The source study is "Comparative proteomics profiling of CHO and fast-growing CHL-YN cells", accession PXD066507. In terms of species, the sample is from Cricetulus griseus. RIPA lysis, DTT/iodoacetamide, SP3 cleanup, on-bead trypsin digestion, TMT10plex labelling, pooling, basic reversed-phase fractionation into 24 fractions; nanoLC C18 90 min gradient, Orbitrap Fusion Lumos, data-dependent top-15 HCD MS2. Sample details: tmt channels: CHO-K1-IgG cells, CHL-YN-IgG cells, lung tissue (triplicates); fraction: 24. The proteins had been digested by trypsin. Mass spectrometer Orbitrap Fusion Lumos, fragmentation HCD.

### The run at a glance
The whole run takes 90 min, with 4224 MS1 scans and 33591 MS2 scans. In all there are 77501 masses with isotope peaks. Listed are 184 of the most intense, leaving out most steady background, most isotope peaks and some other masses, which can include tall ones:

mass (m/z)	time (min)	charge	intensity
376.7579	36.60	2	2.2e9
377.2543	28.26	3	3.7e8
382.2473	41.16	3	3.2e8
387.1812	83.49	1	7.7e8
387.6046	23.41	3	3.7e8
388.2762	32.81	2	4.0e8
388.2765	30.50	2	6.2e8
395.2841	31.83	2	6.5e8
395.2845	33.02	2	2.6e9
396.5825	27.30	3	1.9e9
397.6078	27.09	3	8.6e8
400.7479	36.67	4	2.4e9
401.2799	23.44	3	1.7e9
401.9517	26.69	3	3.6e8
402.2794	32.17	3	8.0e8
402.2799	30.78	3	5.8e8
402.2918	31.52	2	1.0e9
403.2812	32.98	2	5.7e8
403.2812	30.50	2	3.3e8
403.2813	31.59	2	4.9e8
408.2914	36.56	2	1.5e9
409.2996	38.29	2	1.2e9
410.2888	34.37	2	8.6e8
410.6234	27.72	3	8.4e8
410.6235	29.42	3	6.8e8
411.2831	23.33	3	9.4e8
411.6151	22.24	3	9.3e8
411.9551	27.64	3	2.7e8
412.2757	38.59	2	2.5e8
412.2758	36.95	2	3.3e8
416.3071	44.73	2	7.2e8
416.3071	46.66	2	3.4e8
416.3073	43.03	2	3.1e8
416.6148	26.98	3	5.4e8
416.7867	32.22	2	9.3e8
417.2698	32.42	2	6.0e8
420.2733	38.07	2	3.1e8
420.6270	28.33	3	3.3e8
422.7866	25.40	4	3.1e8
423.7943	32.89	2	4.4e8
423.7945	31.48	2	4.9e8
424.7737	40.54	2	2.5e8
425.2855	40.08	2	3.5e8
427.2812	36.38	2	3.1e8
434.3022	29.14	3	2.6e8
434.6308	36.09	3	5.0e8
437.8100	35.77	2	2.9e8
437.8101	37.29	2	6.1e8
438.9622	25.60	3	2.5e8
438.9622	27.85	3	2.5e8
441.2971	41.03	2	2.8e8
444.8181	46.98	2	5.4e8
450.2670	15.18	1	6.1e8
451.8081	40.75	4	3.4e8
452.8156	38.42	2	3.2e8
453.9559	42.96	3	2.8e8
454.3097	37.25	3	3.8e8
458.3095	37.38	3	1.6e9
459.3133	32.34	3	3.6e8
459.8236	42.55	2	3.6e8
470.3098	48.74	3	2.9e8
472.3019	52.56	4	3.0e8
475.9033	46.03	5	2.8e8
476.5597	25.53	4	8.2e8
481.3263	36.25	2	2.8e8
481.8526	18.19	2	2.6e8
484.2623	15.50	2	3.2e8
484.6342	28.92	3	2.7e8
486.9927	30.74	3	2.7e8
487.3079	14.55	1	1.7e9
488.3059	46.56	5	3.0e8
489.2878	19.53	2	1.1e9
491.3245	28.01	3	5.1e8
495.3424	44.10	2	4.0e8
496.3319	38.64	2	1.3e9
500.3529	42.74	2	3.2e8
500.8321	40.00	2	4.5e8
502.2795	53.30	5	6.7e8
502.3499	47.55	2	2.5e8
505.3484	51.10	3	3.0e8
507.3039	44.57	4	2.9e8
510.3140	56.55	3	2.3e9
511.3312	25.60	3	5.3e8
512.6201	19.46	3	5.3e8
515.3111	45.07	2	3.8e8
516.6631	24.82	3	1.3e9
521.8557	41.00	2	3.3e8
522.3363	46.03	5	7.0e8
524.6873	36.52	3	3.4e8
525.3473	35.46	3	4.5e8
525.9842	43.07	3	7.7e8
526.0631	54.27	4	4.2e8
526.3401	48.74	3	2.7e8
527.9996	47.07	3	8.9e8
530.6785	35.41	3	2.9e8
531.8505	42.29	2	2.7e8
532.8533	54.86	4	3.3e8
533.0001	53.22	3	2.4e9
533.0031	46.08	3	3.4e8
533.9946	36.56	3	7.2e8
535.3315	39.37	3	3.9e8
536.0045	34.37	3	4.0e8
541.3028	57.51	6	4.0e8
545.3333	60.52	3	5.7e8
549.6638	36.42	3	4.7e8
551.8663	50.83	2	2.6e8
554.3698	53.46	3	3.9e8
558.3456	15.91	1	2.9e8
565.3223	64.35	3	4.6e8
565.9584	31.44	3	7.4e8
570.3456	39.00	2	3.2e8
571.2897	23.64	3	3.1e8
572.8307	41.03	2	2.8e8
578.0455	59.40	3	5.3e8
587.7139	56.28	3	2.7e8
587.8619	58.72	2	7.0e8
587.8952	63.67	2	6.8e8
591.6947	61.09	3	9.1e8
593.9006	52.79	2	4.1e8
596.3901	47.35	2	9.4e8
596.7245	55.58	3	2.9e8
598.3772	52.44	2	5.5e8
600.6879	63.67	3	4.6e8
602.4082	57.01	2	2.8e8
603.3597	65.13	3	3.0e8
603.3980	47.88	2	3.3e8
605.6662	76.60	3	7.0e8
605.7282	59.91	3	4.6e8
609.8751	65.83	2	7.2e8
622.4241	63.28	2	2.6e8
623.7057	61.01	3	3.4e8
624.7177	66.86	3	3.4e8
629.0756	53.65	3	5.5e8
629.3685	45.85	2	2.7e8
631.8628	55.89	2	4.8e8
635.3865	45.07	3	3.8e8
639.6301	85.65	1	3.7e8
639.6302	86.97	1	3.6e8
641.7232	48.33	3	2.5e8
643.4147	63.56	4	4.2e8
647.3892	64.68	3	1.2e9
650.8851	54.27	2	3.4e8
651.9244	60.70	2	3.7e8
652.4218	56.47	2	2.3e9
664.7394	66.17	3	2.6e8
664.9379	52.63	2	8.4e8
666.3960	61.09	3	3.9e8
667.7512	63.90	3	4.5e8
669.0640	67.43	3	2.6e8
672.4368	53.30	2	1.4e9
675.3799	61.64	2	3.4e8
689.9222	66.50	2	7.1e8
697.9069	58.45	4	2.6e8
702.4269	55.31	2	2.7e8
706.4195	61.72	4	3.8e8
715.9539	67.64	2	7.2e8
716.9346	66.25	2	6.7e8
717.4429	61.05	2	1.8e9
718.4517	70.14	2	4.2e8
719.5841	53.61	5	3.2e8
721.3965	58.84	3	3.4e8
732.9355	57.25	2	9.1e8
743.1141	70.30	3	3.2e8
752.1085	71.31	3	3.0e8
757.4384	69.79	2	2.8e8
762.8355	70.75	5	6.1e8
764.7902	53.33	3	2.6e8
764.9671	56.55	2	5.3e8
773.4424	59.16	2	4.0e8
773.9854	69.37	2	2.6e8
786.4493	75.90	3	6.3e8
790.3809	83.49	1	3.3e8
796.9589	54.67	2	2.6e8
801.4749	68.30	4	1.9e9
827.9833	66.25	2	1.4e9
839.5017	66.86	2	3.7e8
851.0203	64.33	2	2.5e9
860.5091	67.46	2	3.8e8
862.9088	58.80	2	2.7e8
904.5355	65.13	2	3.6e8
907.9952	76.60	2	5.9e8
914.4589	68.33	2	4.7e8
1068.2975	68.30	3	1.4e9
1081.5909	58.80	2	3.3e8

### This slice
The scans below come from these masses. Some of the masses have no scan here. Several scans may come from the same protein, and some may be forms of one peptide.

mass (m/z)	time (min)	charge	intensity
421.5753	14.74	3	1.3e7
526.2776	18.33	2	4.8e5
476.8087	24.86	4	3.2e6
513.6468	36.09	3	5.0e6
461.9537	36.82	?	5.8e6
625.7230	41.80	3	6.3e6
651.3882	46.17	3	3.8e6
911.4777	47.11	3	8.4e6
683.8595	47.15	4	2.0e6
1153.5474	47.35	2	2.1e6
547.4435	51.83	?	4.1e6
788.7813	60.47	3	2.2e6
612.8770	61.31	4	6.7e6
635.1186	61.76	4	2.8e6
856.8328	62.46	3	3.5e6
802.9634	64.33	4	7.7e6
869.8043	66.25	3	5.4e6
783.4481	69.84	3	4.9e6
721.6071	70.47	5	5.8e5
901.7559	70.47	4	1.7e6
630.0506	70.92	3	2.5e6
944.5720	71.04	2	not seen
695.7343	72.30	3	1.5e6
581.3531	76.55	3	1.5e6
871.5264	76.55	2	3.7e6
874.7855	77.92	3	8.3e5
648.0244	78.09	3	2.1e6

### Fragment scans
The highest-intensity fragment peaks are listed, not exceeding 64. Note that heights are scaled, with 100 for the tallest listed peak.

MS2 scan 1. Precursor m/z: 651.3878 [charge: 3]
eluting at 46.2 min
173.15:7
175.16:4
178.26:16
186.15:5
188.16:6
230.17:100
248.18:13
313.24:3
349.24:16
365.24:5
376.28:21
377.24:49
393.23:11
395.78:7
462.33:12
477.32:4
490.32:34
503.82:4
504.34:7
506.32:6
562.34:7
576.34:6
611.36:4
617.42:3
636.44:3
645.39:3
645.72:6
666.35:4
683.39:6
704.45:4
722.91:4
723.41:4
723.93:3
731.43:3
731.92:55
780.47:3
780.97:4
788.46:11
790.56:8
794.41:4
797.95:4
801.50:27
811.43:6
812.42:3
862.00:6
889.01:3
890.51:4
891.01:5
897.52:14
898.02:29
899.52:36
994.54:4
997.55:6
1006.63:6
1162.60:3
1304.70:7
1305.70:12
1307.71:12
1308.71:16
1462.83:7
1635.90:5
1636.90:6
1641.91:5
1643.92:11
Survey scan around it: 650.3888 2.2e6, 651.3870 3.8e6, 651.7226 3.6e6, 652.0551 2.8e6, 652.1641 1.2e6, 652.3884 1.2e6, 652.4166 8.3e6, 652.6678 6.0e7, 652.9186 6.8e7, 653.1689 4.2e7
Peak identities:
y1 +K(tmt) 376.28
y3 +GK(tmt) 790.56
y3++ 395.78
y5 +SE 1006.63
y5++ 503.82
y7++ +SQ 611.36
y9++ +GS 683.39
y10 +P 1462.83
y10++ 731.92
y11++ +L 788.46
b1 +(tmt)-F 377.24
b2 +L 490.32
b5 +PGS 731.43
b9 1162.60
y10-H2O++ 722.91
y10-NH3++ 723.41
a1 349.24
a2 462.33
prec-H2O+++ 645.39
prec-NH3+++ 645.72
tag ion 230.17
Potential peptides:
- (tmt)-FLPGSSQSEGK(tmt)K(tmt) (confident, 99%)
Source protein: Leucine zipper protein 1 (Luzp1, A0A3L7I8J7)

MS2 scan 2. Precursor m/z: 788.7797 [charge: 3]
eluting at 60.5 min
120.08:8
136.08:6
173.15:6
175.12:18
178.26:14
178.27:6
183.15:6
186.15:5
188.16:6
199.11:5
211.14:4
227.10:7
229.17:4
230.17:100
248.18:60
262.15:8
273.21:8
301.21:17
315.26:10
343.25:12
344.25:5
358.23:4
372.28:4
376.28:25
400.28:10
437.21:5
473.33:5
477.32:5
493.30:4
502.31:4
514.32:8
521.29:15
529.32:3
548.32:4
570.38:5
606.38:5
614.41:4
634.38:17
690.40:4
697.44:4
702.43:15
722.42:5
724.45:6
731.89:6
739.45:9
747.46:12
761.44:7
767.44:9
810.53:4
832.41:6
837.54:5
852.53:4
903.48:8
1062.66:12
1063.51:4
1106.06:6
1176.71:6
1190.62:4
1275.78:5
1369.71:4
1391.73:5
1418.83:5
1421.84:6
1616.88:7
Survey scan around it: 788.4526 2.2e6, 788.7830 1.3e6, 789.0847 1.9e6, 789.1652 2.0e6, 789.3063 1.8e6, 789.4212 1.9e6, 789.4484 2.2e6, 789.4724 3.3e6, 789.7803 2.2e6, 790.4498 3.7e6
Peak identities:
y1 +R 175.12
y6++ 502.31
y10 1391.73
b1 +(tmt)-L 343.25
b4 +LSA 614.41
b5 +M(ox) 761.44
y6-H2O++ 493.30
b5-CH4SO 697.44
b6-CH4SO 810.53
a1 315.26
prec-CH4SO+++ 767.44
tag ion 230.17
Potential peptides:
- (tmt)-LLSAM(ox)LVSEGDLTEQK(tmt)R (fairly confident, 90%)
Source protein: PDS5 cohesin associated factor A (Pds5a, A0A8C2LFI0)

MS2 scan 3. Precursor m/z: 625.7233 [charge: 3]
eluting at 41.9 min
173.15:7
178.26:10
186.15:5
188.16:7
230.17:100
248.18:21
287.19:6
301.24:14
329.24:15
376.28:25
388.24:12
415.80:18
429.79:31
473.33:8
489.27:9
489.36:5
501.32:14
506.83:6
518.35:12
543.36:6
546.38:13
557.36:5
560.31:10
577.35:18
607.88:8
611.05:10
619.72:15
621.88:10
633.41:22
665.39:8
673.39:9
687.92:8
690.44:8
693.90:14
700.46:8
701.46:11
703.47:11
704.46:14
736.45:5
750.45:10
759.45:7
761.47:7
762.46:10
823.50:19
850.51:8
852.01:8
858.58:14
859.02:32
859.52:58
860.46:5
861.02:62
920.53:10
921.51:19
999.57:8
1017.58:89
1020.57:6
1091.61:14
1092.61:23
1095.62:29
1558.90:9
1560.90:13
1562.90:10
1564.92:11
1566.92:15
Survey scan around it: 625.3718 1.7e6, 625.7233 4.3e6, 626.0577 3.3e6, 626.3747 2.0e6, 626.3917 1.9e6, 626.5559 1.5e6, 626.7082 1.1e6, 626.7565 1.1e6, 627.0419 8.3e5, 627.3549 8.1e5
Peak identities:
y1 +K(tmt) 376.28
y2 +L 489.36
y3 +G 546.38
y4 +S 633.41
y5 +E 762.46
y7 +GT 920.53
y8 +P 1017.58
y9++ +K(tmt) 687.92
b1 +(tmt)-G 287.19
b2 +T 388.24
b3 +L 501.32
b4 +K(tmt) 858.58
b4++ 429.79
b6++ +PG 506.83
b7++ +T 557.36
b8++ +E 621.88
b9++ +S 665.39
b10++ +G 693.90
b11++ +L 750.45
y8-H2O 999.57
a3 473.33
prec-H2O+++ 619.72
tag ion 230.17
Potential peptides:
- (tmt)-GTLK(tmt)PGTESGLK(tmt) (confident, 99%)
Source protein: Leucine zipper protein 1 (Luzp1, A0A3L7I8J7)
Probably co-isolated: (tmt)-VC(cam)ALGGSK(tmt) (2+), giving b2 489.27, b3 560.31, y4 577.35, b4 673.39, y5 690.44, y6 761.47, y7 921.51

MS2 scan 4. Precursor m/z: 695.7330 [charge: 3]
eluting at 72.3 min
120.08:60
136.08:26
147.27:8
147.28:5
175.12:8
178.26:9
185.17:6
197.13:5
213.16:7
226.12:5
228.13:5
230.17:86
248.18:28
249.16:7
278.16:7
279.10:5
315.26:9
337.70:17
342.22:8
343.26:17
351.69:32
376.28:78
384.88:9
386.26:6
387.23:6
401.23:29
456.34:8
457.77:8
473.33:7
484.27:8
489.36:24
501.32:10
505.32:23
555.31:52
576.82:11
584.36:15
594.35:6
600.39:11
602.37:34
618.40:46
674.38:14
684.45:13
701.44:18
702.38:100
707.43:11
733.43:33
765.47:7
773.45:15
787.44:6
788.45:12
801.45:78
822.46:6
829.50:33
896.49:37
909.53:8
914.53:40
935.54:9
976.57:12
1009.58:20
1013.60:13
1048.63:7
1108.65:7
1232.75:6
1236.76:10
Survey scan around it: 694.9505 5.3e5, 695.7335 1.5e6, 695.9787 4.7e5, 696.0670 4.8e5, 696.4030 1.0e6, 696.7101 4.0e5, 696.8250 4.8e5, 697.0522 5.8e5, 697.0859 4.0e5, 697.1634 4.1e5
Peak identities:
y1 +K(tmt) 376.28
y2 +E 505.32
y3 +I 618.40
y4 +F 765.47
y6 +GS 909.53
b3 +(tmt)-SAL 501.32
b4 +T 602.37
b5 +V 701.44
b6 +Q 829.50
b7 +F 976.57
y3-H2O 600.39
b4-H2O 584.36
a3 473.33
Imm-F 120.08
tag ion 230.17
Potential peptides:
- (tmt)-SALTVQFVTGSFIEK(tmt) (fairly confident, 90%)
Source protein: Ras-related protein Rap-2 (Rap2b, G3HL97)

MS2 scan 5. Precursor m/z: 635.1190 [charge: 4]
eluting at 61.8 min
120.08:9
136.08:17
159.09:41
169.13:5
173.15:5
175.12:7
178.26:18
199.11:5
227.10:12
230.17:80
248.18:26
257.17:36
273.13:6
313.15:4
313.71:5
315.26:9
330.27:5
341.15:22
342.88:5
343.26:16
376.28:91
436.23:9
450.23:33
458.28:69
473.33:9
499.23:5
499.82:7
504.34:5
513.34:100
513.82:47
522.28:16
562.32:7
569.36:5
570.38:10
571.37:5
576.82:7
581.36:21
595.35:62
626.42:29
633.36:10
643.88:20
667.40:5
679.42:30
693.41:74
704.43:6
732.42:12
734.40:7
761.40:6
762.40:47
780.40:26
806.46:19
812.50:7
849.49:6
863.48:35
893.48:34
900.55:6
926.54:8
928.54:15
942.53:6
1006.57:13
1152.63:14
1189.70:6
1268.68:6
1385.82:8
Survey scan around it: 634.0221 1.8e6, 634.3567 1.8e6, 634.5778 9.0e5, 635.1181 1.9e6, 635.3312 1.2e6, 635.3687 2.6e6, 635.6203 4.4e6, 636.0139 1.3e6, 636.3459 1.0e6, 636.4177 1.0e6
Peak identities:
y1 +K(tmt) 376.28
y2 +H 513.34
y2++ 257.17
y3 +L 626.42
y3++ 313.71
y4 +W 812.50
y5 +N 926.54
y7 +PE 1152.63
y7++ 576.82
b1 +(tmt)-L 343.26
b2 +D 458.28
b5++ +PNK(tmt) 513.82
b6 +Y 1189.70
b6++ 595.35
b7++ +P 643.88
b8 +V 1385.82
b8++ 693.41
b10++ +PE 806.46
b11++ +N 863.48
a1 315.26
int(PE-CO) 199.11
int(PE) 227.10
int(PEN) 341.15
int(PNK(tmt)) 569.36
int(PNK(tmt)Y) 732.42
int(PNK(tmt)YPV) 928.54
Imm-Y 136.08
Imm-W 159.09
tag ion 230.17
Potential peptides:
- (tmt)-LDPNK(tmt)YPVPENWLHK(tmt) (confident, 99%)
Source protein: Flap endonuclease 1 (I79_022524, G3IFK1)

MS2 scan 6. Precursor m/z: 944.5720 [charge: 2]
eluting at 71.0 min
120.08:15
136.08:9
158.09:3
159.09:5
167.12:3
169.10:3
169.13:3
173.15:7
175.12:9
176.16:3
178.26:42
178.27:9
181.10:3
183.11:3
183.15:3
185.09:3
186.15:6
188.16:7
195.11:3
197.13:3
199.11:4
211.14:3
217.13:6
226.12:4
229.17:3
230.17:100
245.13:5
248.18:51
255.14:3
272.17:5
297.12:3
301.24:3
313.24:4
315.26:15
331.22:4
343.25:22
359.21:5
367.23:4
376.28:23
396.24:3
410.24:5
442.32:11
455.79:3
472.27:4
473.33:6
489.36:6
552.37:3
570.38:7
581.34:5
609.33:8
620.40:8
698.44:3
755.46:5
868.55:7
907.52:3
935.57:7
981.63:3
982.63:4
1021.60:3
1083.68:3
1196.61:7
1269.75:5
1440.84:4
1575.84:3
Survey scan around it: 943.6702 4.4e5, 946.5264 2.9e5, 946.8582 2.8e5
Peak identities:
y1 +K(tmt) 376.28
y2 +L 489.36
y3 +M 620.40
y6 +TAD 907.52
b1 +(tmt)-L 343.25
b2 +V 442.32
b3 +Q 570.38
b4 +Q 698.44
b5 +G 755.46
b6 +L 868.55
b7 +L 981.63
b3-H2O 552.37
a1 315.26
prec-H2O++ 935.57
tag ion 230.17
b7 isotope 982.63
Potential peptides:
- (tmt)-LVQQGLLTADMLK(tmt) (confident, 99%)
Source protein: ATP-dependent RNA helicase SUPV3L1, mitochondrial (Supv3l1, G3H6T7)

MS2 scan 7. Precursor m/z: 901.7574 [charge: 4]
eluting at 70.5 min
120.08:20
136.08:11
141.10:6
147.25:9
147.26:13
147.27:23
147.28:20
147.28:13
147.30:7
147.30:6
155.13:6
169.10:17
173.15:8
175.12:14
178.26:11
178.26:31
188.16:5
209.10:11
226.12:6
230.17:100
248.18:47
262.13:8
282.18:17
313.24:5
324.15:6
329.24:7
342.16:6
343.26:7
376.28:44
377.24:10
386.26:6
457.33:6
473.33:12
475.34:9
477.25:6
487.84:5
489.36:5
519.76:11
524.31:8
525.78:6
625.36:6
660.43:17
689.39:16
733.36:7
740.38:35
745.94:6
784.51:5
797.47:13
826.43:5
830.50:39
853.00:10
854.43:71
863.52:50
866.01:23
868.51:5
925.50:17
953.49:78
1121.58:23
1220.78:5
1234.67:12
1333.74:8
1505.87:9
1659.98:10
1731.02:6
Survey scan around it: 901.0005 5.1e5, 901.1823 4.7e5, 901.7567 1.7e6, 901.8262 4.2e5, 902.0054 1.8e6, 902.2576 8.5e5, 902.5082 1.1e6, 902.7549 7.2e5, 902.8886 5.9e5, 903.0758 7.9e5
Peak identities:
y1 +K(tmt) 376.28
y2 +L 489.36
y5 +PNY 863.52
y6 +K(tmt) 1220.78
y7++ +V 660.43
y10 +PQD 1659.98
y10++ 830.50
y11 +A 1731.02
y11++ 866.01
b1 +(tmt)-F 377.24
b2 +F 524.31
b3 +T 625.36
b4 +D 740.38
b5 +N 854.43
b6 +V 953.49
b8 +PA 1121.58
b9 +L 1234.67
b10 +V 1333.74
a5 826.43
a6 925.50
int(PA-CO) 141.10
int(PA) 169.10
int(HA) 209.10
int(PQ) 226.12
int(PAL) 282.18
int(GFH) 342.16
int(VK(tmt)) 457.33
int(PQDVK(tmt)) 797.47
Imm-F 120.08
Imm-Y 136.08
tag ion 230.17
Potential peptides:
- (tmt)-FFTDNVPALVQGFHAAPQDVK(tmt)PNYLK(tmt) (confident, 99%)
Source protein: MMS19 nucleotide excision repair protein (Mms19, A0A8C2MUL4)

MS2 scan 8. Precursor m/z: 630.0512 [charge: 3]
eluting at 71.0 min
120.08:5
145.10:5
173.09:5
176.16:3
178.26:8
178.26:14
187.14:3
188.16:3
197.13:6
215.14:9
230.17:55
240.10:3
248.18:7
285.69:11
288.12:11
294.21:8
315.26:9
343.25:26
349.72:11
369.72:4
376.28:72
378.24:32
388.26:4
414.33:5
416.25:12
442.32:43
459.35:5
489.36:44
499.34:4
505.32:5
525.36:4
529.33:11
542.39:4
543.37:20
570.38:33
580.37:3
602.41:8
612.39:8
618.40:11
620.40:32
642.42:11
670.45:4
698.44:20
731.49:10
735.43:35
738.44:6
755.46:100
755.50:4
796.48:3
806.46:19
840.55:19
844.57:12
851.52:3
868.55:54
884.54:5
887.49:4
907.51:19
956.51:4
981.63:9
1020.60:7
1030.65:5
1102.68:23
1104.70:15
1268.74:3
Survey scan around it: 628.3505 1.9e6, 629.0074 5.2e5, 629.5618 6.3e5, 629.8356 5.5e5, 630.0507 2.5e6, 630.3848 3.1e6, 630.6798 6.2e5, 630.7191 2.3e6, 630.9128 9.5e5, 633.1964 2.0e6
Same neutral mass as scan 6, in a different charge state and at about the same time. Recurring here: that scan's b4, b5, b6, b7, y1, y2, y3 and y6.
Peak identities:
y1 +K(tmt) 376.28
y2 +L 489.36
y3 +M 620.40
y4 +D 735.43
y5 +A 806.46
y6 +T 907.51
y7 +L 1020.60
b1 +(tmt)-L 343.25
b2 +V 442.32
b3 +Q 570.38
b4 +Q 698.44
b5 +G 755.46
b6 +L 868.55
b7 +L 981.63
b10 +TAD 1268.74
b5-NH3 738.44
b6-NH3 851.52
a1 315.26
a2 414.33
a3 542.39
a4 670.45
a6 840.55
int(TA-CO) 145.10
int(TA) 173.09
int(LT-CO) 187.14
int(LT-H2O) 197.13
int(LT) 215.14
int(TAD) 288.12
tag ion 230.17
Potential peptides:
- (tmt)-LVQQGLLTADMLK(tmt) (confident, 99%)
Source protein: ATP-dependent RNA helicase SUPV3L1, mitochondrial (Supv3l1, G3H6T7)

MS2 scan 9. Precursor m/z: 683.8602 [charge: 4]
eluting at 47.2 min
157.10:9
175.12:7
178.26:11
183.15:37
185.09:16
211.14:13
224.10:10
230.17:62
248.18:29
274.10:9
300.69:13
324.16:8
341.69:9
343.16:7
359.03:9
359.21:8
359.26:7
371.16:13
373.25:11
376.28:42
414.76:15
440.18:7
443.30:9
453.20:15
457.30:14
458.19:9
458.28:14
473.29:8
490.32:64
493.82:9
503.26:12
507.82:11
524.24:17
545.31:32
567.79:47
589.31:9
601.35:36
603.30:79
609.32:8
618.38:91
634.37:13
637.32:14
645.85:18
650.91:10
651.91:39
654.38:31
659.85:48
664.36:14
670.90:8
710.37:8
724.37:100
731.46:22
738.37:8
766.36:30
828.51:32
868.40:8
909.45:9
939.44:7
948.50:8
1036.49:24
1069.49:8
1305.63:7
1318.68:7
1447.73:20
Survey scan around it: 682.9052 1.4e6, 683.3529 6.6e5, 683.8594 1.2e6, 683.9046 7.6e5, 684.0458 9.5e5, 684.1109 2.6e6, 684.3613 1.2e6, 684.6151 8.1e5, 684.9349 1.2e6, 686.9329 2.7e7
Peak identities:
y1 +K(tmt) 376.28
y2 +N 490.32
y3 +Q 618.38
y4 +I 731.46
y5 +P 828.51
y5++ 414.76
b1 +(tmt)-E 359.21
b2 +V 458.28
b3 +S 545.31
b4++ +H 341.69
b7++ +PPE 503.26
b8++ +E 567.79
b9++ +A 603.30
b10 +L 1318.68
b10++ 659.85
b11 +E 1447.73
b11++ 724.37
y2-NH3 473.29
y3-NH3 601.35
b4-H2O 664.36
int(PS-CO) 157.10
int(PI-CO) 183.15
int(PS) 185.09
int(PI) 211.14
int(SGE) 274.10
int(PPE) 324.16
int(EPSG) 371.16
int(PPEE) 453.20
int(PSGES) 458.19
int(PPEEA) 524.24
int(PPEEAL) 637.32
tag ion 230.17
Potential peptides:
- (tmt)-EVSHPPEEALEPSGESPIQNK(tmt) (confident, 99%)
Source protein: Inhibitor of nuclear factor kappa-B kinase subunit alpha (H671_3g8863, A0A061IAM0)

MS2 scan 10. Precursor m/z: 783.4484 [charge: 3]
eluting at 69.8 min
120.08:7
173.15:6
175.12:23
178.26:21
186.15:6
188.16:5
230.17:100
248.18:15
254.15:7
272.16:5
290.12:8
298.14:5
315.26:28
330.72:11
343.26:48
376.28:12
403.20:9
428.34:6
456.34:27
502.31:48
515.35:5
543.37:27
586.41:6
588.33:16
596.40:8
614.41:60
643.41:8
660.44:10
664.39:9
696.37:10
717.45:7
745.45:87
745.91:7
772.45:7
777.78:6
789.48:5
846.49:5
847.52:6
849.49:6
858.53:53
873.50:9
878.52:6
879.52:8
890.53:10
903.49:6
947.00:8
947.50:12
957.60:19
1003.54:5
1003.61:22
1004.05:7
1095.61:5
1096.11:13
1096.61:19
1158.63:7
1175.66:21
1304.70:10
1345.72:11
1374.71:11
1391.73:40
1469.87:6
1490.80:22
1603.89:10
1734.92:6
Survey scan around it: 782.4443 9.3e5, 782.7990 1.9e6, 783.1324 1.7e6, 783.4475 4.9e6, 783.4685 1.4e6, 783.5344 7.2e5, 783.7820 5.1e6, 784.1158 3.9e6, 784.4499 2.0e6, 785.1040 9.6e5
Against scan 2, this peptide measures about 15.99 Da lighter. Recurring here: scan 2's b1, b4, y1, y6++ and y10. Shifted by that mass: that scan's b5 to 745.45.
Peak identities:
y1 +R 175.12
y3 +QK(tmt) 660.44
y3++ 330.72
y4 +E 789.48
y5 +T 890.53
y6 +L 1003.61
y6++ 502.31
y8 +GD 1175.66
y8++ 588.33
y9 +E 1304.70
y10 +S 1391.73
y10++ 696.37
y11 +V 1490.80
y11++ 745.91
y12 +L 1603.89
y13 +M 1734.92
y14++ +A 903.49
y15++ +S 947.00
y16++ +L 1003.54
b1 +(tmt)-L 343.26
b2 +L 456.34
b3 +S 543.37
b4 +A 614.41
b5 +M 745.45
b6 +L 858.53
b7 +V 957.60
b11 1345.72
y2-NH3 515.35
y3-NH3 643.41
y4-NH3 772.45
y5-NH3 873.50
y8-NH3 1158.63
y10-NH3 1374.71
b4-H2O 596.40
a1 315.26
a2 428.34
a4 586.41
a5 717.45
prec-NH3+++ 777.78
int(LSA-H2O) 254.15
int(LSA) 272.16
int(SAM) 290.12
int(LSAM) 403.20
tag ion 230.17
y15++ isotope 947.50
y16++ isotope 1004.05
Potential peptides:
- (tmt)-LLSAMLVSEGDLTEQK(tmt)R (confident, 99%)
Source protein: PDS5 cohesin associated factor A (Pds5a, A0A8C2LFI0)

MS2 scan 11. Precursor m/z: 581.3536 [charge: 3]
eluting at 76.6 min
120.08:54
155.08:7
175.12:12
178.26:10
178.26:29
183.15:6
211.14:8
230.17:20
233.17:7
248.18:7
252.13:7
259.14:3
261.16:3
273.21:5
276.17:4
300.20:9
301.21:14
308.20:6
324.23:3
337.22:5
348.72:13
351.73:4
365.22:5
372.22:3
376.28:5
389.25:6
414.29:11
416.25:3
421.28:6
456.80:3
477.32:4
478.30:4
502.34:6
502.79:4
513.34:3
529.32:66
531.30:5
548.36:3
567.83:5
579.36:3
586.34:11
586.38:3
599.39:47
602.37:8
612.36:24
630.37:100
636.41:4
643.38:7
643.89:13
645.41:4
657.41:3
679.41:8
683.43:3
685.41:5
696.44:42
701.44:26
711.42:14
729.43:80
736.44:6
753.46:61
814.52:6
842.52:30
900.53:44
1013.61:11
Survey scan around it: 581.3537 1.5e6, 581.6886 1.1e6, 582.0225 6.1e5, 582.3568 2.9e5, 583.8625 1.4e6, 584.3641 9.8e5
Peak identities:
y1 +R 175.12
y2 +T 276.17
y3 +L 389.25
y4 +L 502.34
y5 +P 599.39
y5++ 300.20
y6 +P 696.44
y6++ 348.72
y7 +G 753.46
y8 +F 900.53
y9 +L 1013.61
b1 +(tmt)-A 301.21
b2 +L 414.29
b3 +D 529.32
b4 +T 630.37
b5 +V 729.43
b6 +L 842.52
y2-NH3 259.14
y3-NH3 372.22
y6-NH3 679.41
y7-NH3 736.44
b4-H2O 612.36
b5-H2O 711.42
a1 273.21
a4 602.37
a5 701.44
a6 814.52
int(GP) 155.08
int(PL-CO) 183.15
int(PL) 211.14
int(LF-CO) 233.17
int(GPP) 252.13
int(LF) 261.16
int(PPL) 308.20
int(PLL) 324.23
int(GPPL) 365.22
int(PPLL) 421.28
Imm-F 120.08
tag ion 230.17
Potential peptides:
- (tmt)-ALDTVLFGPPLLTR (confident, 99%)
Source protein: Stromal interaction molecule 1 (A0A8C2QMI8)

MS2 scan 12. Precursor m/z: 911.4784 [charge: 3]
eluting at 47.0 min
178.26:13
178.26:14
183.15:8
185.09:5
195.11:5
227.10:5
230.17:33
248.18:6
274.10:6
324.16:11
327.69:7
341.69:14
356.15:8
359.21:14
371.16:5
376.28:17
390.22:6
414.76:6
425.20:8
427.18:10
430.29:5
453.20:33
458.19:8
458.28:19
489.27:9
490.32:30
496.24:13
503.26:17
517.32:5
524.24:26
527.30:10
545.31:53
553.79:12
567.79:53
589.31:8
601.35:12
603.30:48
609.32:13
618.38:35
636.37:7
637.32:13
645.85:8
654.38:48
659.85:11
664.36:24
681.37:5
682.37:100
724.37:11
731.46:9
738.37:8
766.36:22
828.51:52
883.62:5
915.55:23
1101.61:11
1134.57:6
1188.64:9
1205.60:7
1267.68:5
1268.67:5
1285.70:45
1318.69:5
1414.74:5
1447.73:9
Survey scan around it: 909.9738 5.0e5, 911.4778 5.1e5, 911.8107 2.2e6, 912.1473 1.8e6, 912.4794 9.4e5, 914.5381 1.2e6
The same neutral mass as scan 9, in a different charge state and at about the same time. The peaks in common include scan 9's b11, b11++, y1, y2, y3, y4, y5 and y5++.
Peak identities:
y1 +K(tmt) 376.28
y2 +N 490.32
y3 +Q 618.38
y4 +I 731.46
y5 +P 828.51
y5++ 414.76
y6 +S 915.55
y8 +GE 1101.61
y9 +S 1188.64
y10 +P 1285.70
y11 +E 1414.74
b1 +(tmt)-E 359.21
b2 +V 458.28
b3 +S 545.31
b4 +H 682.37
b4++ 341.69
b5++ +P 390.22
b7++ +PE 503.26
b8 +E 1134.57
b8++ 567.79
b9 +A 1205.60
b9++ 603.30
b10 +L 1318.69
b10++ 659.85
b11 +E 1447.73
b11++ 724.37
y3-NH3 601.35
y10-H2O 1267.68
y10-NH3 1268.67
b3-H2O 527.30
b4-H2O 664.36
a2 430.29
a3 517.32
a4 654.38
int(PS) 185.09
int(PP) 195.11
int(PE) 227.10
int(SGE) 274.10
int(PPE) 324.16
int(PEE) 356.15
int(EPSG) 371.16
int(PEEA) 427.18
int(PPEE) 453.20
int(PSGES) 458.19
int(PPEEA) 524.24
int(PPEEAL) 637.32
tag ion 230.17
Potential peptides:
- (tmt)-EVSHPPEEALEPSGESPIQNK(tmt) (confident, 99%)
Source protein: Inhibitor of nuclear factor kappa-B kinase subunit alpha (H671_3g8863, A0A061IAM0)

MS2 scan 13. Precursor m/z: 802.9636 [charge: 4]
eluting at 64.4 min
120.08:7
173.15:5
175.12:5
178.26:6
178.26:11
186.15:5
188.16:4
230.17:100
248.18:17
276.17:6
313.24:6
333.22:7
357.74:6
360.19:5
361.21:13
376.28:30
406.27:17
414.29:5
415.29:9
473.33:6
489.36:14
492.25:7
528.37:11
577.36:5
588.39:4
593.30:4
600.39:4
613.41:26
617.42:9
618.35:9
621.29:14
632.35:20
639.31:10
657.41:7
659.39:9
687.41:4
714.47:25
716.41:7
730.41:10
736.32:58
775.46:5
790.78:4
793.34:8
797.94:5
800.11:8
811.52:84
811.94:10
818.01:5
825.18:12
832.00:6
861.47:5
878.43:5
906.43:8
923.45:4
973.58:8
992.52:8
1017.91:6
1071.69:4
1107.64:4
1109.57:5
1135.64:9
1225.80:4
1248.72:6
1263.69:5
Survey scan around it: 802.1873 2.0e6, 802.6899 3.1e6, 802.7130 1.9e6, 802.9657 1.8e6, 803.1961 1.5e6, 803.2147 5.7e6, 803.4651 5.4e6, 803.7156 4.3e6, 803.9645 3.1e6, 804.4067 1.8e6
Peak identities:
y1 +K(tmt) 376.28
y2 +L 489.36
y3 +Q 617.42
y4 +P 714.47
y4++ 357.74
y5 +P 811.52
y5++ 406.27
y7 +GK(tmt) 1225.80
y7++ 613.41
y13++ 973.58
y16+++ +GIK(tmt) 825.18
b1 +(tmt)-M 361.21
b2 +M 492.25
b3 +E 621.29
b4 +N(deam) 736.32
b5 +G 793.34
b6 +I 906.43
b7 +K(tmt) 1263.69
b7++ 632.35
b9++ +PV 730.41
b10++ +Y 811.94
b11++ +V 861.47
b13++ +FD 992.52
b15+++ +GK(tmt) 800.11
y3-NH3 600.39
a1 333.22
a3 593.30
a6 878.43
int(PVY) 360.19
int(GK(tmt)) 415.29
int(GIK(tmt)) 528.37
Imm-F 120.08
tag ion 230.17
Potential peptides:
- (tmt)-MMEN(deam)GIK(tmt)PVYVFDGK(tmt)PPQLK(tmt) (confident, 99%)
Source protein: Flap endonuclease 1 (I79_022524, G3IFK1)

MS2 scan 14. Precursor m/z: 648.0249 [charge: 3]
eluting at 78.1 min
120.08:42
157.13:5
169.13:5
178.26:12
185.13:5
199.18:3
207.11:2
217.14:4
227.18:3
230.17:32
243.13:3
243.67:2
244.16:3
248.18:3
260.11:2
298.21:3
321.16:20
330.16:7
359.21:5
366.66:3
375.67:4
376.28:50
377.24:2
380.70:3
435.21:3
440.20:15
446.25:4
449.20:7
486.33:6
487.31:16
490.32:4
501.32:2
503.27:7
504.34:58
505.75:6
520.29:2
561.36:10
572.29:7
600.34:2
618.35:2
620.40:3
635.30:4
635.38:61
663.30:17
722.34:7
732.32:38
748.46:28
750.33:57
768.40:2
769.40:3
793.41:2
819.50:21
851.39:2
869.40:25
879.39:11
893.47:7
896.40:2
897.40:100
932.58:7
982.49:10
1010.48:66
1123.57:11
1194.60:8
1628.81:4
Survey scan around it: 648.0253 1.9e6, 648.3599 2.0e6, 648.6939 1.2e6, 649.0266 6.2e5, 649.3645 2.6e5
Peak identities:
y1 +K(tmt) 376.28
y2 +Q 504.34
y3 +M 635.38
y4 +L 748.46
y5 +A 819.50
y6 +L 932.58
b1 +(tmt)-E 359.21
b2 +S 446.25
b3 +G 503.27
b4 +C(cam) 663.30
b5 +S 750.33
b6 +F 897.40
b7 +L 1010.48
b8 +L 1123.57
b9 +A 1194.60
y2-H2O 486.33
y2-NH3 487.31
y2-NH3++ 244.16
y3-NH3 618.35
b5-H2O 732.32
b6-H2O 879.39
a4 635.30
a5 722.34
a6 869.40
a7 982.49
int(LA-CO) 157.13
int(LA) 185.13
int(LL-CO) 199.18
int(LL) 227.18
int(MQ) 260.11
int(LLA) 298.21
Imm-F 120.08
tag ion 230.17
Potential peptides:
- (tmt)-ESGC(cam)SFLLALMQK(tmt) (confident, 99%)
Source protein: Calpain-1 catalytic subunit (I79_024883, G3ILW1)

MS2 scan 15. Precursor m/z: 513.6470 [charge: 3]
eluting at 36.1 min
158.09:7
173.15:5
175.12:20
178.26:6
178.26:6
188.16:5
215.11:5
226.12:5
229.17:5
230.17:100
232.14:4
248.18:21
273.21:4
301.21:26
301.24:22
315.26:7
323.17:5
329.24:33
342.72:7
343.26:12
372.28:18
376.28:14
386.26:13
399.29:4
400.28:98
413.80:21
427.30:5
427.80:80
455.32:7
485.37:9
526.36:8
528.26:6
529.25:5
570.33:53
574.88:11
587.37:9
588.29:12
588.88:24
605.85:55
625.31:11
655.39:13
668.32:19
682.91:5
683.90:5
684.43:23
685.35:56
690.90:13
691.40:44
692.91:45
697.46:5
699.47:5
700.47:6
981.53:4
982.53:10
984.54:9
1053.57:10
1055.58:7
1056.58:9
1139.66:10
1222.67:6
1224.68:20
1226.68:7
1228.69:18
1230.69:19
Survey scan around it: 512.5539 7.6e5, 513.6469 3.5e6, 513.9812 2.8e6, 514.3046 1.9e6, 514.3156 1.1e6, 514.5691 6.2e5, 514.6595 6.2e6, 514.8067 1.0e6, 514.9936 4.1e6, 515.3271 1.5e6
Peak identities:
y1 +R 175.12
y2 +G 232.14
y5 +PQM 588.29
y6 +P 685.35
y8 +PK(tmt) 1139.66
y8++ 570.33
y9++ +A 605.85
b1 +(tmt)-V 329.24
b2 +A 400.28
b4++ +PK(tmt) 427.80
b7++ +PPQ 588.88
b9++ +MG 682.91
y1-NH3 158.09
y2-NH3 215.11
y6-NH3 668.32
a1 301.24
a2 372.28
int(PQ) 226.12
int(PPQ) 323.17
int(PK(tmt)) 455.32
int(APK(tmt)) 526.36
tag ion 230.17
Potential peptides:
- (tmt)-VAPK(tmt)PPQMGR (confident, 99%)
Source protein: Stromal interaction molecule 1 (A0A8C2QMI8)

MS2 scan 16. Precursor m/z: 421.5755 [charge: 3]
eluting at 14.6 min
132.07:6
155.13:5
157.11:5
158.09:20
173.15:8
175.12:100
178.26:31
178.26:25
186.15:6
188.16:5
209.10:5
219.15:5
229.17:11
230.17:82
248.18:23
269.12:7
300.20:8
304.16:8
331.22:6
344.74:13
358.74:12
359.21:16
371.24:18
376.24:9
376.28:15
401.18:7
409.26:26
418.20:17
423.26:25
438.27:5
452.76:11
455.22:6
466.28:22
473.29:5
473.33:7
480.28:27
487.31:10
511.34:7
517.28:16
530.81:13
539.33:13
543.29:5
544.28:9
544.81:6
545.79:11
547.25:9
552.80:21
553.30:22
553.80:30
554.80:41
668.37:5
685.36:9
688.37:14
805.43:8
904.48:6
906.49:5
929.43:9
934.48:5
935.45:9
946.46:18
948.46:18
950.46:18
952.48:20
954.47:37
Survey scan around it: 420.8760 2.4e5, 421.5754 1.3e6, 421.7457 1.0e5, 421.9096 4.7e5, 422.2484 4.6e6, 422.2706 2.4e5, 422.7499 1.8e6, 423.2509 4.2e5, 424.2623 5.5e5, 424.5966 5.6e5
Peak identities:
y1 +R 175.12
y2 +E 304.16
y5 +ADG 547.25
y6++ +K(tmt) 452.76
b1 +(tmt)-E 359.21
b2++ +K(tmt) 358.74
b5++ +ADG 480.28
b6++ +E 544.81
y1-H2O 157.11
y1-NH3 158.09
a1 331.22
tag ion 230.17
Potential peptides:
- (tmt)-EK(tmt)ADGER (doubtful, 30%)
Source protein: Protocadherin Fat 1 isoform X1 (Fat1, A0A9J7F397), if the peptide is right

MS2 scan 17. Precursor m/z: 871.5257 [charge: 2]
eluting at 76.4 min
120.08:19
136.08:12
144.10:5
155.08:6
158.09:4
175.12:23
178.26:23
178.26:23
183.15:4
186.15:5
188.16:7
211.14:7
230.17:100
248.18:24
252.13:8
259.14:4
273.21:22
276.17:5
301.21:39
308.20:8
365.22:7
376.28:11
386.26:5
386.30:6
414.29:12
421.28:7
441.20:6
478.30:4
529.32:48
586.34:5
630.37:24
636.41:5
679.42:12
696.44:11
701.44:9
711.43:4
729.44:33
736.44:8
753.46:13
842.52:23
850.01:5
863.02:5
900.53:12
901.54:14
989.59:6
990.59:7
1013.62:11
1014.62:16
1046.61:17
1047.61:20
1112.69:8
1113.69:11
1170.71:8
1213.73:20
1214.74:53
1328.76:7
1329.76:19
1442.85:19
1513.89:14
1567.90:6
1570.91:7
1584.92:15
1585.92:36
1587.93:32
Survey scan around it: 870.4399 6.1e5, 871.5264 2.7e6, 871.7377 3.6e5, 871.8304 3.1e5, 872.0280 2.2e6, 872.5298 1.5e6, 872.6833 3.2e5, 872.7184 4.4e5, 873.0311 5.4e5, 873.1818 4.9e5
The same neutral mass as scan 11, in a different charge state and at about the same time. Recurring here: that scan's b5, b6, y1, y2, y6, y7, y8 and y9.
Peak identities:
y1 +R 175.12
y2 +T 276.17
y6 696.44
y7 +G 753.46
y8 +F 900.53
y9 +L 1013.62
y10 +V 1112.69
y11 +T 1213.73
y12 +D 1328.76
b1 +(tmt)-A 301.21
b2 +L 414.29
b3 +D 529.32
b4 +T 630.37
b5 +V 729.44
b6 +L 842.52
b7 +F 989.59
b8 +G 1046.61
y1-NH3 158.09
y2-NH3 259.14
y6-NH3 679.42
y7-NH3 736.44
b5-H2O 711.43
a1 273.21
a2 386.30
a5 701.44
int(GP) 155.08
int(PL-CO) 183.15
int(PL) 211.14
int(GPP) 252.13
int(PPL) 308.20
int(GPPL) 365.22
int(PPLL) 421.28
Imm-F 120.08
tag ion 230.17
b7 isotope 990.59
b8 isotope 1047.61
Potential peptides:
- (tmt)-ALDTVLFGPPLLTR (confident, 99%)
Source protein: Stromal interaction molecule 1 (A0A8C2QMI8)

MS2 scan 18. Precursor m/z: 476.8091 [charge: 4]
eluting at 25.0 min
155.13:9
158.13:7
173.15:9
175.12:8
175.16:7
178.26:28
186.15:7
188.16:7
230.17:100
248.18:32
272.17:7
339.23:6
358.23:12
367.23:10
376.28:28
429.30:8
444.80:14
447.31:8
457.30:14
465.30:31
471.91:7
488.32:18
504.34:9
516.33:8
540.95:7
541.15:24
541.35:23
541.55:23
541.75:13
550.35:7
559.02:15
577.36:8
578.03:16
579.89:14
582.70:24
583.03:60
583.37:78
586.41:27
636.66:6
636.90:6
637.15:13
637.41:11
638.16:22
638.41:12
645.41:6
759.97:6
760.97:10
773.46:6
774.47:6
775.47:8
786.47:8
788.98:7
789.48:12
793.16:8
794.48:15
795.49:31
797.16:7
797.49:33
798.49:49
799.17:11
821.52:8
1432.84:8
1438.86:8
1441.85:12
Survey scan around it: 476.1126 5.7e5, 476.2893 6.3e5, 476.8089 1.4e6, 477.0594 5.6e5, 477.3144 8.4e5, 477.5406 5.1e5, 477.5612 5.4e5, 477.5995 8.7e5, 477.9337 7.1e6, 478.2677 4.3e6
Peak identities:
y1 +K(tmt) 376.28
y4++ +QNK(tmt) 488.32
b1 +(tmt)-Q 358.23
b2 +V 457.30
b4++ +K(tmt)D 465.30
a2 429.30
tag ion 230.17
Potential peptides:
- (tmt)-QVK(tmt)DQNK(tmt)K(tmt) (fairly confident, 90%)
Source protein: ELKS/RAB6-interacting/CAST family member 1 (Erc1, A0A8C2LJ59)

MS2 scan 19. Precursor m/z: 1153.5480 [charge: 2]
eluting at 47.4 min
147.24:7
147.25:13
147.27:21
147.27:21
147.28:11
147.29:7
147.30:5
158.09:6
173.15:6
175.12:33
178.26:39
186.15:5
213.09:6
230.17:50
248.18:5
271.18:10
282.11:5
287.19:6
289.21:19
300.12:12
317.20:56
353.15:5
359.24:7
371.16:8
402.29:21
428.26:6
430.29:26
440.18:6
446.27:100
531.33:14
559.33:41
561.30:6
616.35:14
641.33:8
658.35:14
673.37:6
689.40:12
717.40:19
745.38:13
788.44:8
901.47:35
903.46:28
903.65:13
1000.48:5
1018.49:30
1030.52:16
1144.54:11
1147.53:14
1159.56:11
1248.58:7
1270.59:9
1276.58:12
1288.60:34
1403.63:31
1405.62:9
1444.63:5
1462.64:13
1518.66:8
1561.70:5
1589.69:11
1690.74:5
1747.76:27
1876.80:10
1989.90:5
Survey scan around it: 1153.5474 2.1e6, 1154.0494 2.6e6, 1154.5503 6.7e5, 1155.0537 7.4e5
Peak identities:
y1 +R 175.12
y3 +AI 359.24
y4 +S 446.27
y5 +D 561.30
y6 +P 658.35
y7 +S 745.38
y9 +GV 901.47
y10 +E 1030.52
y11 +E 1159.56
y12 +E 1288.60
y13 +D 1403.63
y14 +D 1518.66
y15 +A 1589.69
y16 +T 1690.74
y17 +G 1747.76
y18 +E 1876.80
y19 +I 1989.90
b1 +(tmt)-S 317.20
b2 +I 430.29
b3 +E 559.33
b4 +G 616.35
b5 +T 717.40
b6 +A 788.44
b7 +D 903.46
b8 +D 1018.49
b9 +E 1147.53
b10 +E 1276.58
b11 +E 1405.62
b12 +G 1462.64
b13 +V 1561.70
y1-NH3 158.09
y2-NH3 271.18
y4-H2O 428.26
y6-NH3 641.33
y12-H2O 1270.59
b8-H2O 1000.48
b12-H2O 1444.63
a1 289.21
a2 402.29
a3 531.33
a5 689.40
a10 1248.58
prec-H2O++ 1144.54
int(PD) 213.09
int(SPD-H2O) 282.11
int(SPD) 300.12
int(PDSA) 371.16
tag ion 230.17
Potential peptides:
- (tmt)-SIEGTADDEEEGVSPDSAIR (confident, 99%)
Source protein: PDS5 cohesin associated factor A (Pds5a, A0A8C2LFI0)

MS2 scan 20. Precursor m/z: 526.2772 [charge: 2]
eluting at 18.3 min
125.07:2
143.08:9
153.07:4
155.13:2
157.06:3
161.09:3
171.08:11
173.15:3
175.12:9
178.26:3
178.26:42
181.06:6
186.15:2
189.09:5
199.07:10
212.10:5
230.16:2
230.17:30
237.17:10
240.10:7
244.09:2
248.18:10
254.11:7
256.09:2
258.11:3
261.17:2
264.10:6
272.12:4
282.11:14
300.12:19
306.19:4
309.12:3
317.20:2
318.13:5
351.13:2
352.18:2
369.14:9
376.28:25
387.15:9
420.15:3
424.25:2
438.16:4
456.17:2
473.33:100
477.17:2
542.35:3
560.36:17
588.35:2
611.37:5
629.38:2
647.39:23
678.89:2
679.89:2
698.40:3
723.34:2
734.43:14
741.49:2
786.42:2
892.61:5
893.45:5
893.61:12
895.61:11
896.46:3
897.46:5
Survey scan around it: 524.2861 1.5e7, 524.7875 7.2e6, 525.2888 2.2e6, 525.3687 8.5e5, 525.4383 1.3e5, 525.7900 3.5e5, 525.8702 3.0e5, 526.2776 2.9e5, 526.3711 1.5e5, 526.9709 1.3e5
Peak identities:
y1 +K(tmt) 376.28
y2 +P 473.33
y3 +S 560.36
y4 +S 647.39
y5 +S 734.43
b3 +(ac)-SST 318.13
y3-H2O 542.35
y4-H2O 629.38
b2-H2O 199.07
b3-H2O 300.12
b4-H2O 387.15
a2 189.09
int(SSP-H2O) 254.11
int(SSP) 272.12
tag ion 230.17
Potential peptides:
- (ac)-SSTSSSPK(tmt) (fairly confident, 90%)
Source protein: Heterogeneous nuclear ribonucleoprotein L-like isoform X3 (Hnrnpll, A0A9J7GE43)

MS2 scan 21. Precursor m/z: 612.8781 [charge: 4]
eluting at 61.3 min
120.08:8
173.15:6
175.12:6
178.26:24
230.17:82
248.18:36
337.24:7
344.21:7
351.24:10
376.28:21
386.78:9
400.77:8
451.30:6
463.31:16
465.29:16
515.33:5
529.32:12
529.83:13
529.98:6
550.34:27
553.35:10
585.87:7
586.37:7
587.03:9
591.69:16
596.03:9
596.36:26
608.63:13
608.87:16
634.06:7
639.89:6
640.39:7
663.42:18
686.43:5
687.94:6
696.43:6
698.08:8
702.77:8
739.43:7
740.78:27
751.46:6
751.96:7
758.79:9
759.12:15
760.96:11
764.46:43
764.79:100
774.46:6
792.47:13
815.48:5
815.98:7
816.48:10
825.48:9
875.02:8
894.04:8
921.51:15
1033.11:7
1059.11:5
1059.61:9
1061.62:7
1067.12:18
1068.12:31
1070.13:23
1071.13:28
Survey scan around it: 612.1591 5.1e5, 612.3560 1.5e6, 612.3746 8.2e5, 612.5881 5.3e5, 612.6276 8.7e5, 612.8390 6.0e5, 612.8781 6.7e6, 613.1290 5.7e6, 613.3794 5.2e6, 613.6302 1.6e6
Peak identities:
y1 +K(tmt) 376.28
y2 +S 463.31
y3 +S 550.34
y4 +L 663.42
y5 +E 792.47
y6 +E 921.51
y7++ +K(tmt) 639.89
y8++ +L 696.43
b1 +(tmt)-N 344.21
b2++ +K(tmt) 351.24
b3++ +V 400.77
b4++ +E 465.29
b5++ +Q 529.32
b6++ +L 585.87
b9+++ +K(tmt)EE 596.03
y5-H2O 774.46
y9-H2O++ 751.46
y10-H2O++ 815.98
prec-NH3++++ 608.63
tag ion 230.17
b5++ isotope 529.83
b6++ isotope 586.37
prec-NH3++++ isotope 608.87
y7++ isotope 640.39
y9-H2O++ isotope 751.96
y10-H2O++ isotope 816.48
Potential peptides:
- (tmt)-NK(tmt)VEQLK(tmt)EELSSK(tmt) (confident, 99%)
Source protein: ELKS/RAB6-interacting/CAST family member 1 (Erc1, A0A8C2LJ59)

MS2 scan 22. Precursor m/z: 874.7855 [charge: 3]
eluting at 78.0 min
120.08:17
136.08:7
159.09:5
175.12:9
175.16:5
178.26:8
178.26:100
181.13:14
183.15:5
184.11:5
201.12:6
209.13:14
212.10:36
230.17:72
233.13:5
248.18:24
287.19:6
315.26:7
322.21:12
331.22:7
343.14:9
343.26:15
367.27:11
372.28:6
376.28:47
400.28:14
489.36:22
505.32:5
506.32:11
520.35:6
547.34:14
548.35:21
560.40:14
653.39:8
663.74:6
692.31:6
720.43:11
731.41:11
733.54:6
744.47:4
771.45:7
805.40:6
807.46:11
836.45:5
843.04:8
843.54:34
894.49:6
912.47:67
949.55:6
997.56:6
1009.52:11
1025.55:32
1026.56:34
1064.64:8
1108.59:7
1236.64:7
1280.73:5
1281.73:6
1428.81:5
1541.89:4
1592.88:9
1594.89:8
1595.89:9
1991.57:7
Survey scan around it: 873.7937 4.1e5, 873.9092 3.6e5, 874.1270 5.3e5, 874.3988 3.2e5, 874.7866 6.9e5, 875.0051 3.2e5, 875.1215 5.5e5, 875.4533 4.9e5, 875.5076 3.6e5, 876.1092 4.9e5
Peak identities:
y1 +K(tmt) 376.28
y2 +L 489.36
y3 +A 560.40
y4 +C(cam) 720.43
y5 +S 807.46
y6 +S 894.49
y7 +D 1009.52
y8 +V 1108.59
b1 +(tmt)-I 343.26
b2 +Y 506.32
b3 +F 653.39
b6 +GSD 912.47
b7 +I 1025.55
b9 +PN 1236.64
a1 315.26
a7 997.56
int(PNM) 343.14
Imm-F 120.08
Imm-Y 136.08
tag ion 230.17
b7 isotope 1026.56
Potential peptides:
- (tmt)-IYFGSDIPNMFVDSSC(cam)ALK(tmt) (confident, 99%)
Source protein: Inhibitor of nuclear factor kappa-B kinase subunit alpha (H671_3g8863, A0A061IAM0)

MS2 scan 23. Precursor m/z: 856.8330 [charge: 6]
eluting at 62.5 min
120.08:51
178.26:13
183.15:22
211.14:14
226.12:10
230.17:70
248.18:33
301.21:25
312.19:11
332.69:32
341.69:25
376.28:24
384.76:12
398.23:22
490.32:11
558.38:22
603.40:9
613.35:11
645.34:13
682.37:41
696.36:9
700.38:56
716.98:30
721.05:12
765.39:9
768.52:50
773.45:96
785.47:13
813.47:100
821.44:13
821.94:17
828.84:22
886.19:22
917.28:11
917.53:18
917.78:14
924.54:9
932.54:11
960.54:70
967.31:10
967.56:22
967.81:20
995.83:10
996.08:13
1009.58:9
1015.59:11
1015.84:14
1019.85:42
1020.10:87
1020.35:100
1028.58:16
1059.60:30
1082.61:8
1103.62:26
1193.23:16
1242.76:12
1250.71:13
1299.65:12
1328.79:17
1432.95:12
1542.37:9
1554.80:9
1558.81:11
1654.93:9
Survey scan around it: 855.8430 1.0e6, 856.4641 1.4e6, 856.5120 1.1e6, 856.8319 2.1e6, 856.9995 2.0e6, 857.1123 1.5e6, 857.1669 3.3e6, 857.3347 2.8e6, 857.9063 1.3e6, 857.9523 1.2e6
Peak identities:
y1 +K(tmt) 376.28
y6 1432.95
y6++ 716.98
y15++ 1193.23
y16++ +V 1242.76
y16+++ 828.84
y18++ +GD 1328.79
y18+++ 886.19
y19+++ +D 924.54
y22+++ +PSA 1009.58
y23++ +G 1542.37
y23+++ 1028.58
y25++ +PQ 1654.93
y25+++ 1103.62
b1 +(tmt)-A 301.21
b4 +PNT 613.35
b5 +S 700.38
b6 +L 813.47
b7 +F 960.54
b8 +V 1059.60
b5-H2O 682.37
a6 785.47
a7 932.54
int(PLT) 312.19
int(TVK(tmt)) 558.38
int(PLTVK(tmt)) 768.52
Imm-F 120.08
tag ion 230.17
Potential peptides:
- (tmt)-APNTSLFVPLTVK(tmt)PQGPSADGDVGAELTRPLDK(tmt)NEVK(tmt)K(tmt) picked at isotope +1 (fairly confident, 90%)
Source protein: ATP-dependent RNA helicase SUPV3L1, mitochondrial (Supv3l1, G3H6T7)

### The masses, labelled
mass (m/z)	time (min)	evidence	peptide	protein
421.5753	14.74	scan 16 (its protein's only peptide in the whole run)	(tmt)-EK(tmt)ADGER (only a guess)	Fat1, if the peptide is right (rests on one peptide)
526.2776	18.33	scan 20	(ac)-SSTSSSPK(tmt)	Hnrnpll
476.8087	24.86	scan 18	(tmt)-QVK(tmt)DQNK(tmt)K(tmt)	Erc1
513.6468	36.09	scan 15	(tmt)-VAPK(tmt)PPQMGR	Stromal interaction molecule 1 (A0A8C2QMI8)
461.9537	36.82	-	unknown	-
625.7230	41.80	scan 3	(tmt)-GTLK(tmt)PGTESGLK(tmt)	Luzp1
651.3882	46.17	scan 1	(tmt)-FLPGSSQSEGK(tmt)K(tmt)	Luzp1
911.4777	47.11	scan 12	(tmt)-EVSHPPEEALEPSGESPIQNK(tmt)	Inhibitor of nuclear factor kappa-B kinase subunit alpha (A0A061IAM0)
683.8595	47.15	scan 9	(tmt)-EVSHPPEEALEPSGESPIQNK(tmt)	Inhibitor of nuclear factor kappa-B kinase subunit alpha (A0A061IAM0)
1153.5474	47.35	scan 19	(tmt)-SIEGTADDEEEGVSPDSAIR	Pds5a
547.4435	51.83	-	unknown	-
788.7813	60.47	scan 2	(tmt)-LLSAM(ox)LVSEGDLTEQK(tmt)R	Pds5a
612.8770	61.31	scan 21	(tmt)-NK(tmt)VEQLK(tmt)EELSSK(tmt)	Erc1
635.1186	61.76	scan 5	(tmt)-LDPNK(tmt)YPVPENWLHK(tmt)	Flap endonuclease 1 (G3IFK1)
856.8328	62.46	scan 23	(tmt)-APNTSLFVPLTVK(tmt)PQGPSADGDVGAELTRPLDK(tmt)NEVK(tmt)K(tmt) picked at isotope +1	Supv3l1
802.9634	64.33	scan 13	(tmt)-MMEN(deam)GIK(tmt)PVYVFDGK(tmt)PPQLK(tmt)	Flap endonuclease 1 (G3IFK1)
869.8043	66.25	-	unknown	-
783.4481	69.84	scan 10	(tmt)-LLSAMLVSEGDLTEQK(tmt)R	Pds5a
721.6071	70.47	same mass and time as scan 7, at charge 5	(tmt)-FFTDNVPALVQGFHAAPQDVK(tmt)PNYLK(tmt)	Mms19
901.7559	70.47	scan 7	(tmt)-FFTDNVPALVQGFHAAPQDVK(tmt)PNYLK(tmt)	Mms19
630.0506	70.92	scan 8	(tmt)-LVQQGLLTADMLK(tmt)	Supv3l1
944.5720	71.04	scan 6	(tmt)-LVQQGLLTADMLK(tmt)	Supv3l1
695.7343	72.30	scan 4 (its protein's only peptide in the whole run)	(tmt)-SALTVQFVTGSFIEK(tmt)	Rap2b (rests on one peptide)
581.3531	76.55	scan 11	(tmt)-ALDTVLFGPPLLTR	Stromal interaction molecule 1 (A0A8C2QMI8)
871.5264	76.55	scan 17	(tmt)-ALDTVLFGPPLLTR	Stromal interaction molecule 1 (A0A8C2QMI8)
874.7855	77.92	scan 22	(tmt)-IYFGSDIPNMFVDSSC(cam)ALK(tmt)	Inhibitor of nuclear factor kappa-B kinase subunit alpha (A0A061IAM0)
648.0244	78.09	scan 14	(tmt)-ESGC(cam)SFLLALMQK(tmt)	Calpain-1 catalytic subunit (G3ILW1)

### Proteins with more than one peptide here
- Scans 1 and 3: 2 peptides of Leucine zipper protein 1 (Luzp1, A0A3L7I8J7). These scans cover residues 455-466 and 490-501 of its 1069 residues.
- Scans 2, 10 and 19: 2 peptides of PDS5 cohesin associated factor A (Pds5a, A0A8C2LFI0). These scans cover residues 637-656 and 862-878 of its 1336 residues.
- Scans 5 and 13: 2 peptides of Flap endonuclease 1 (I79_022524, G3IFK1). These scans cover residues 74-93 and 295-309 of its 412 residues.
- Scans 6, 8 and 23: 2 peptides of ATP-dependent RNA helicase SUPV3L1, mitochondrial (Supv3l1, G3H6T7). These scans cover residues 58-95 and 737-749 of its 779 residues.
- Scans 9, 12 and 22: 2 peptides of Inhibitor of nuclear factor kappa-B kinase subunit alpha (H671_3g8863, A0A061IAM0). These scans cover residues 837-855 and 864-884 of its 888 residues.
- Scans 11, 15 and 17: 2 peptides of Stromal interaction molecule 1 (A0A8C2QMI8). These scans cover residues 194-207 and 641-650 of its 793 residues.
- Scans 18 and 21: 2 peptides of ELKS/RAB6-interacting/CAST family member 1 (Erc1, A0A8C2LJ59). These scans cover residues 438-450 and 789-796 of its 1120 residues.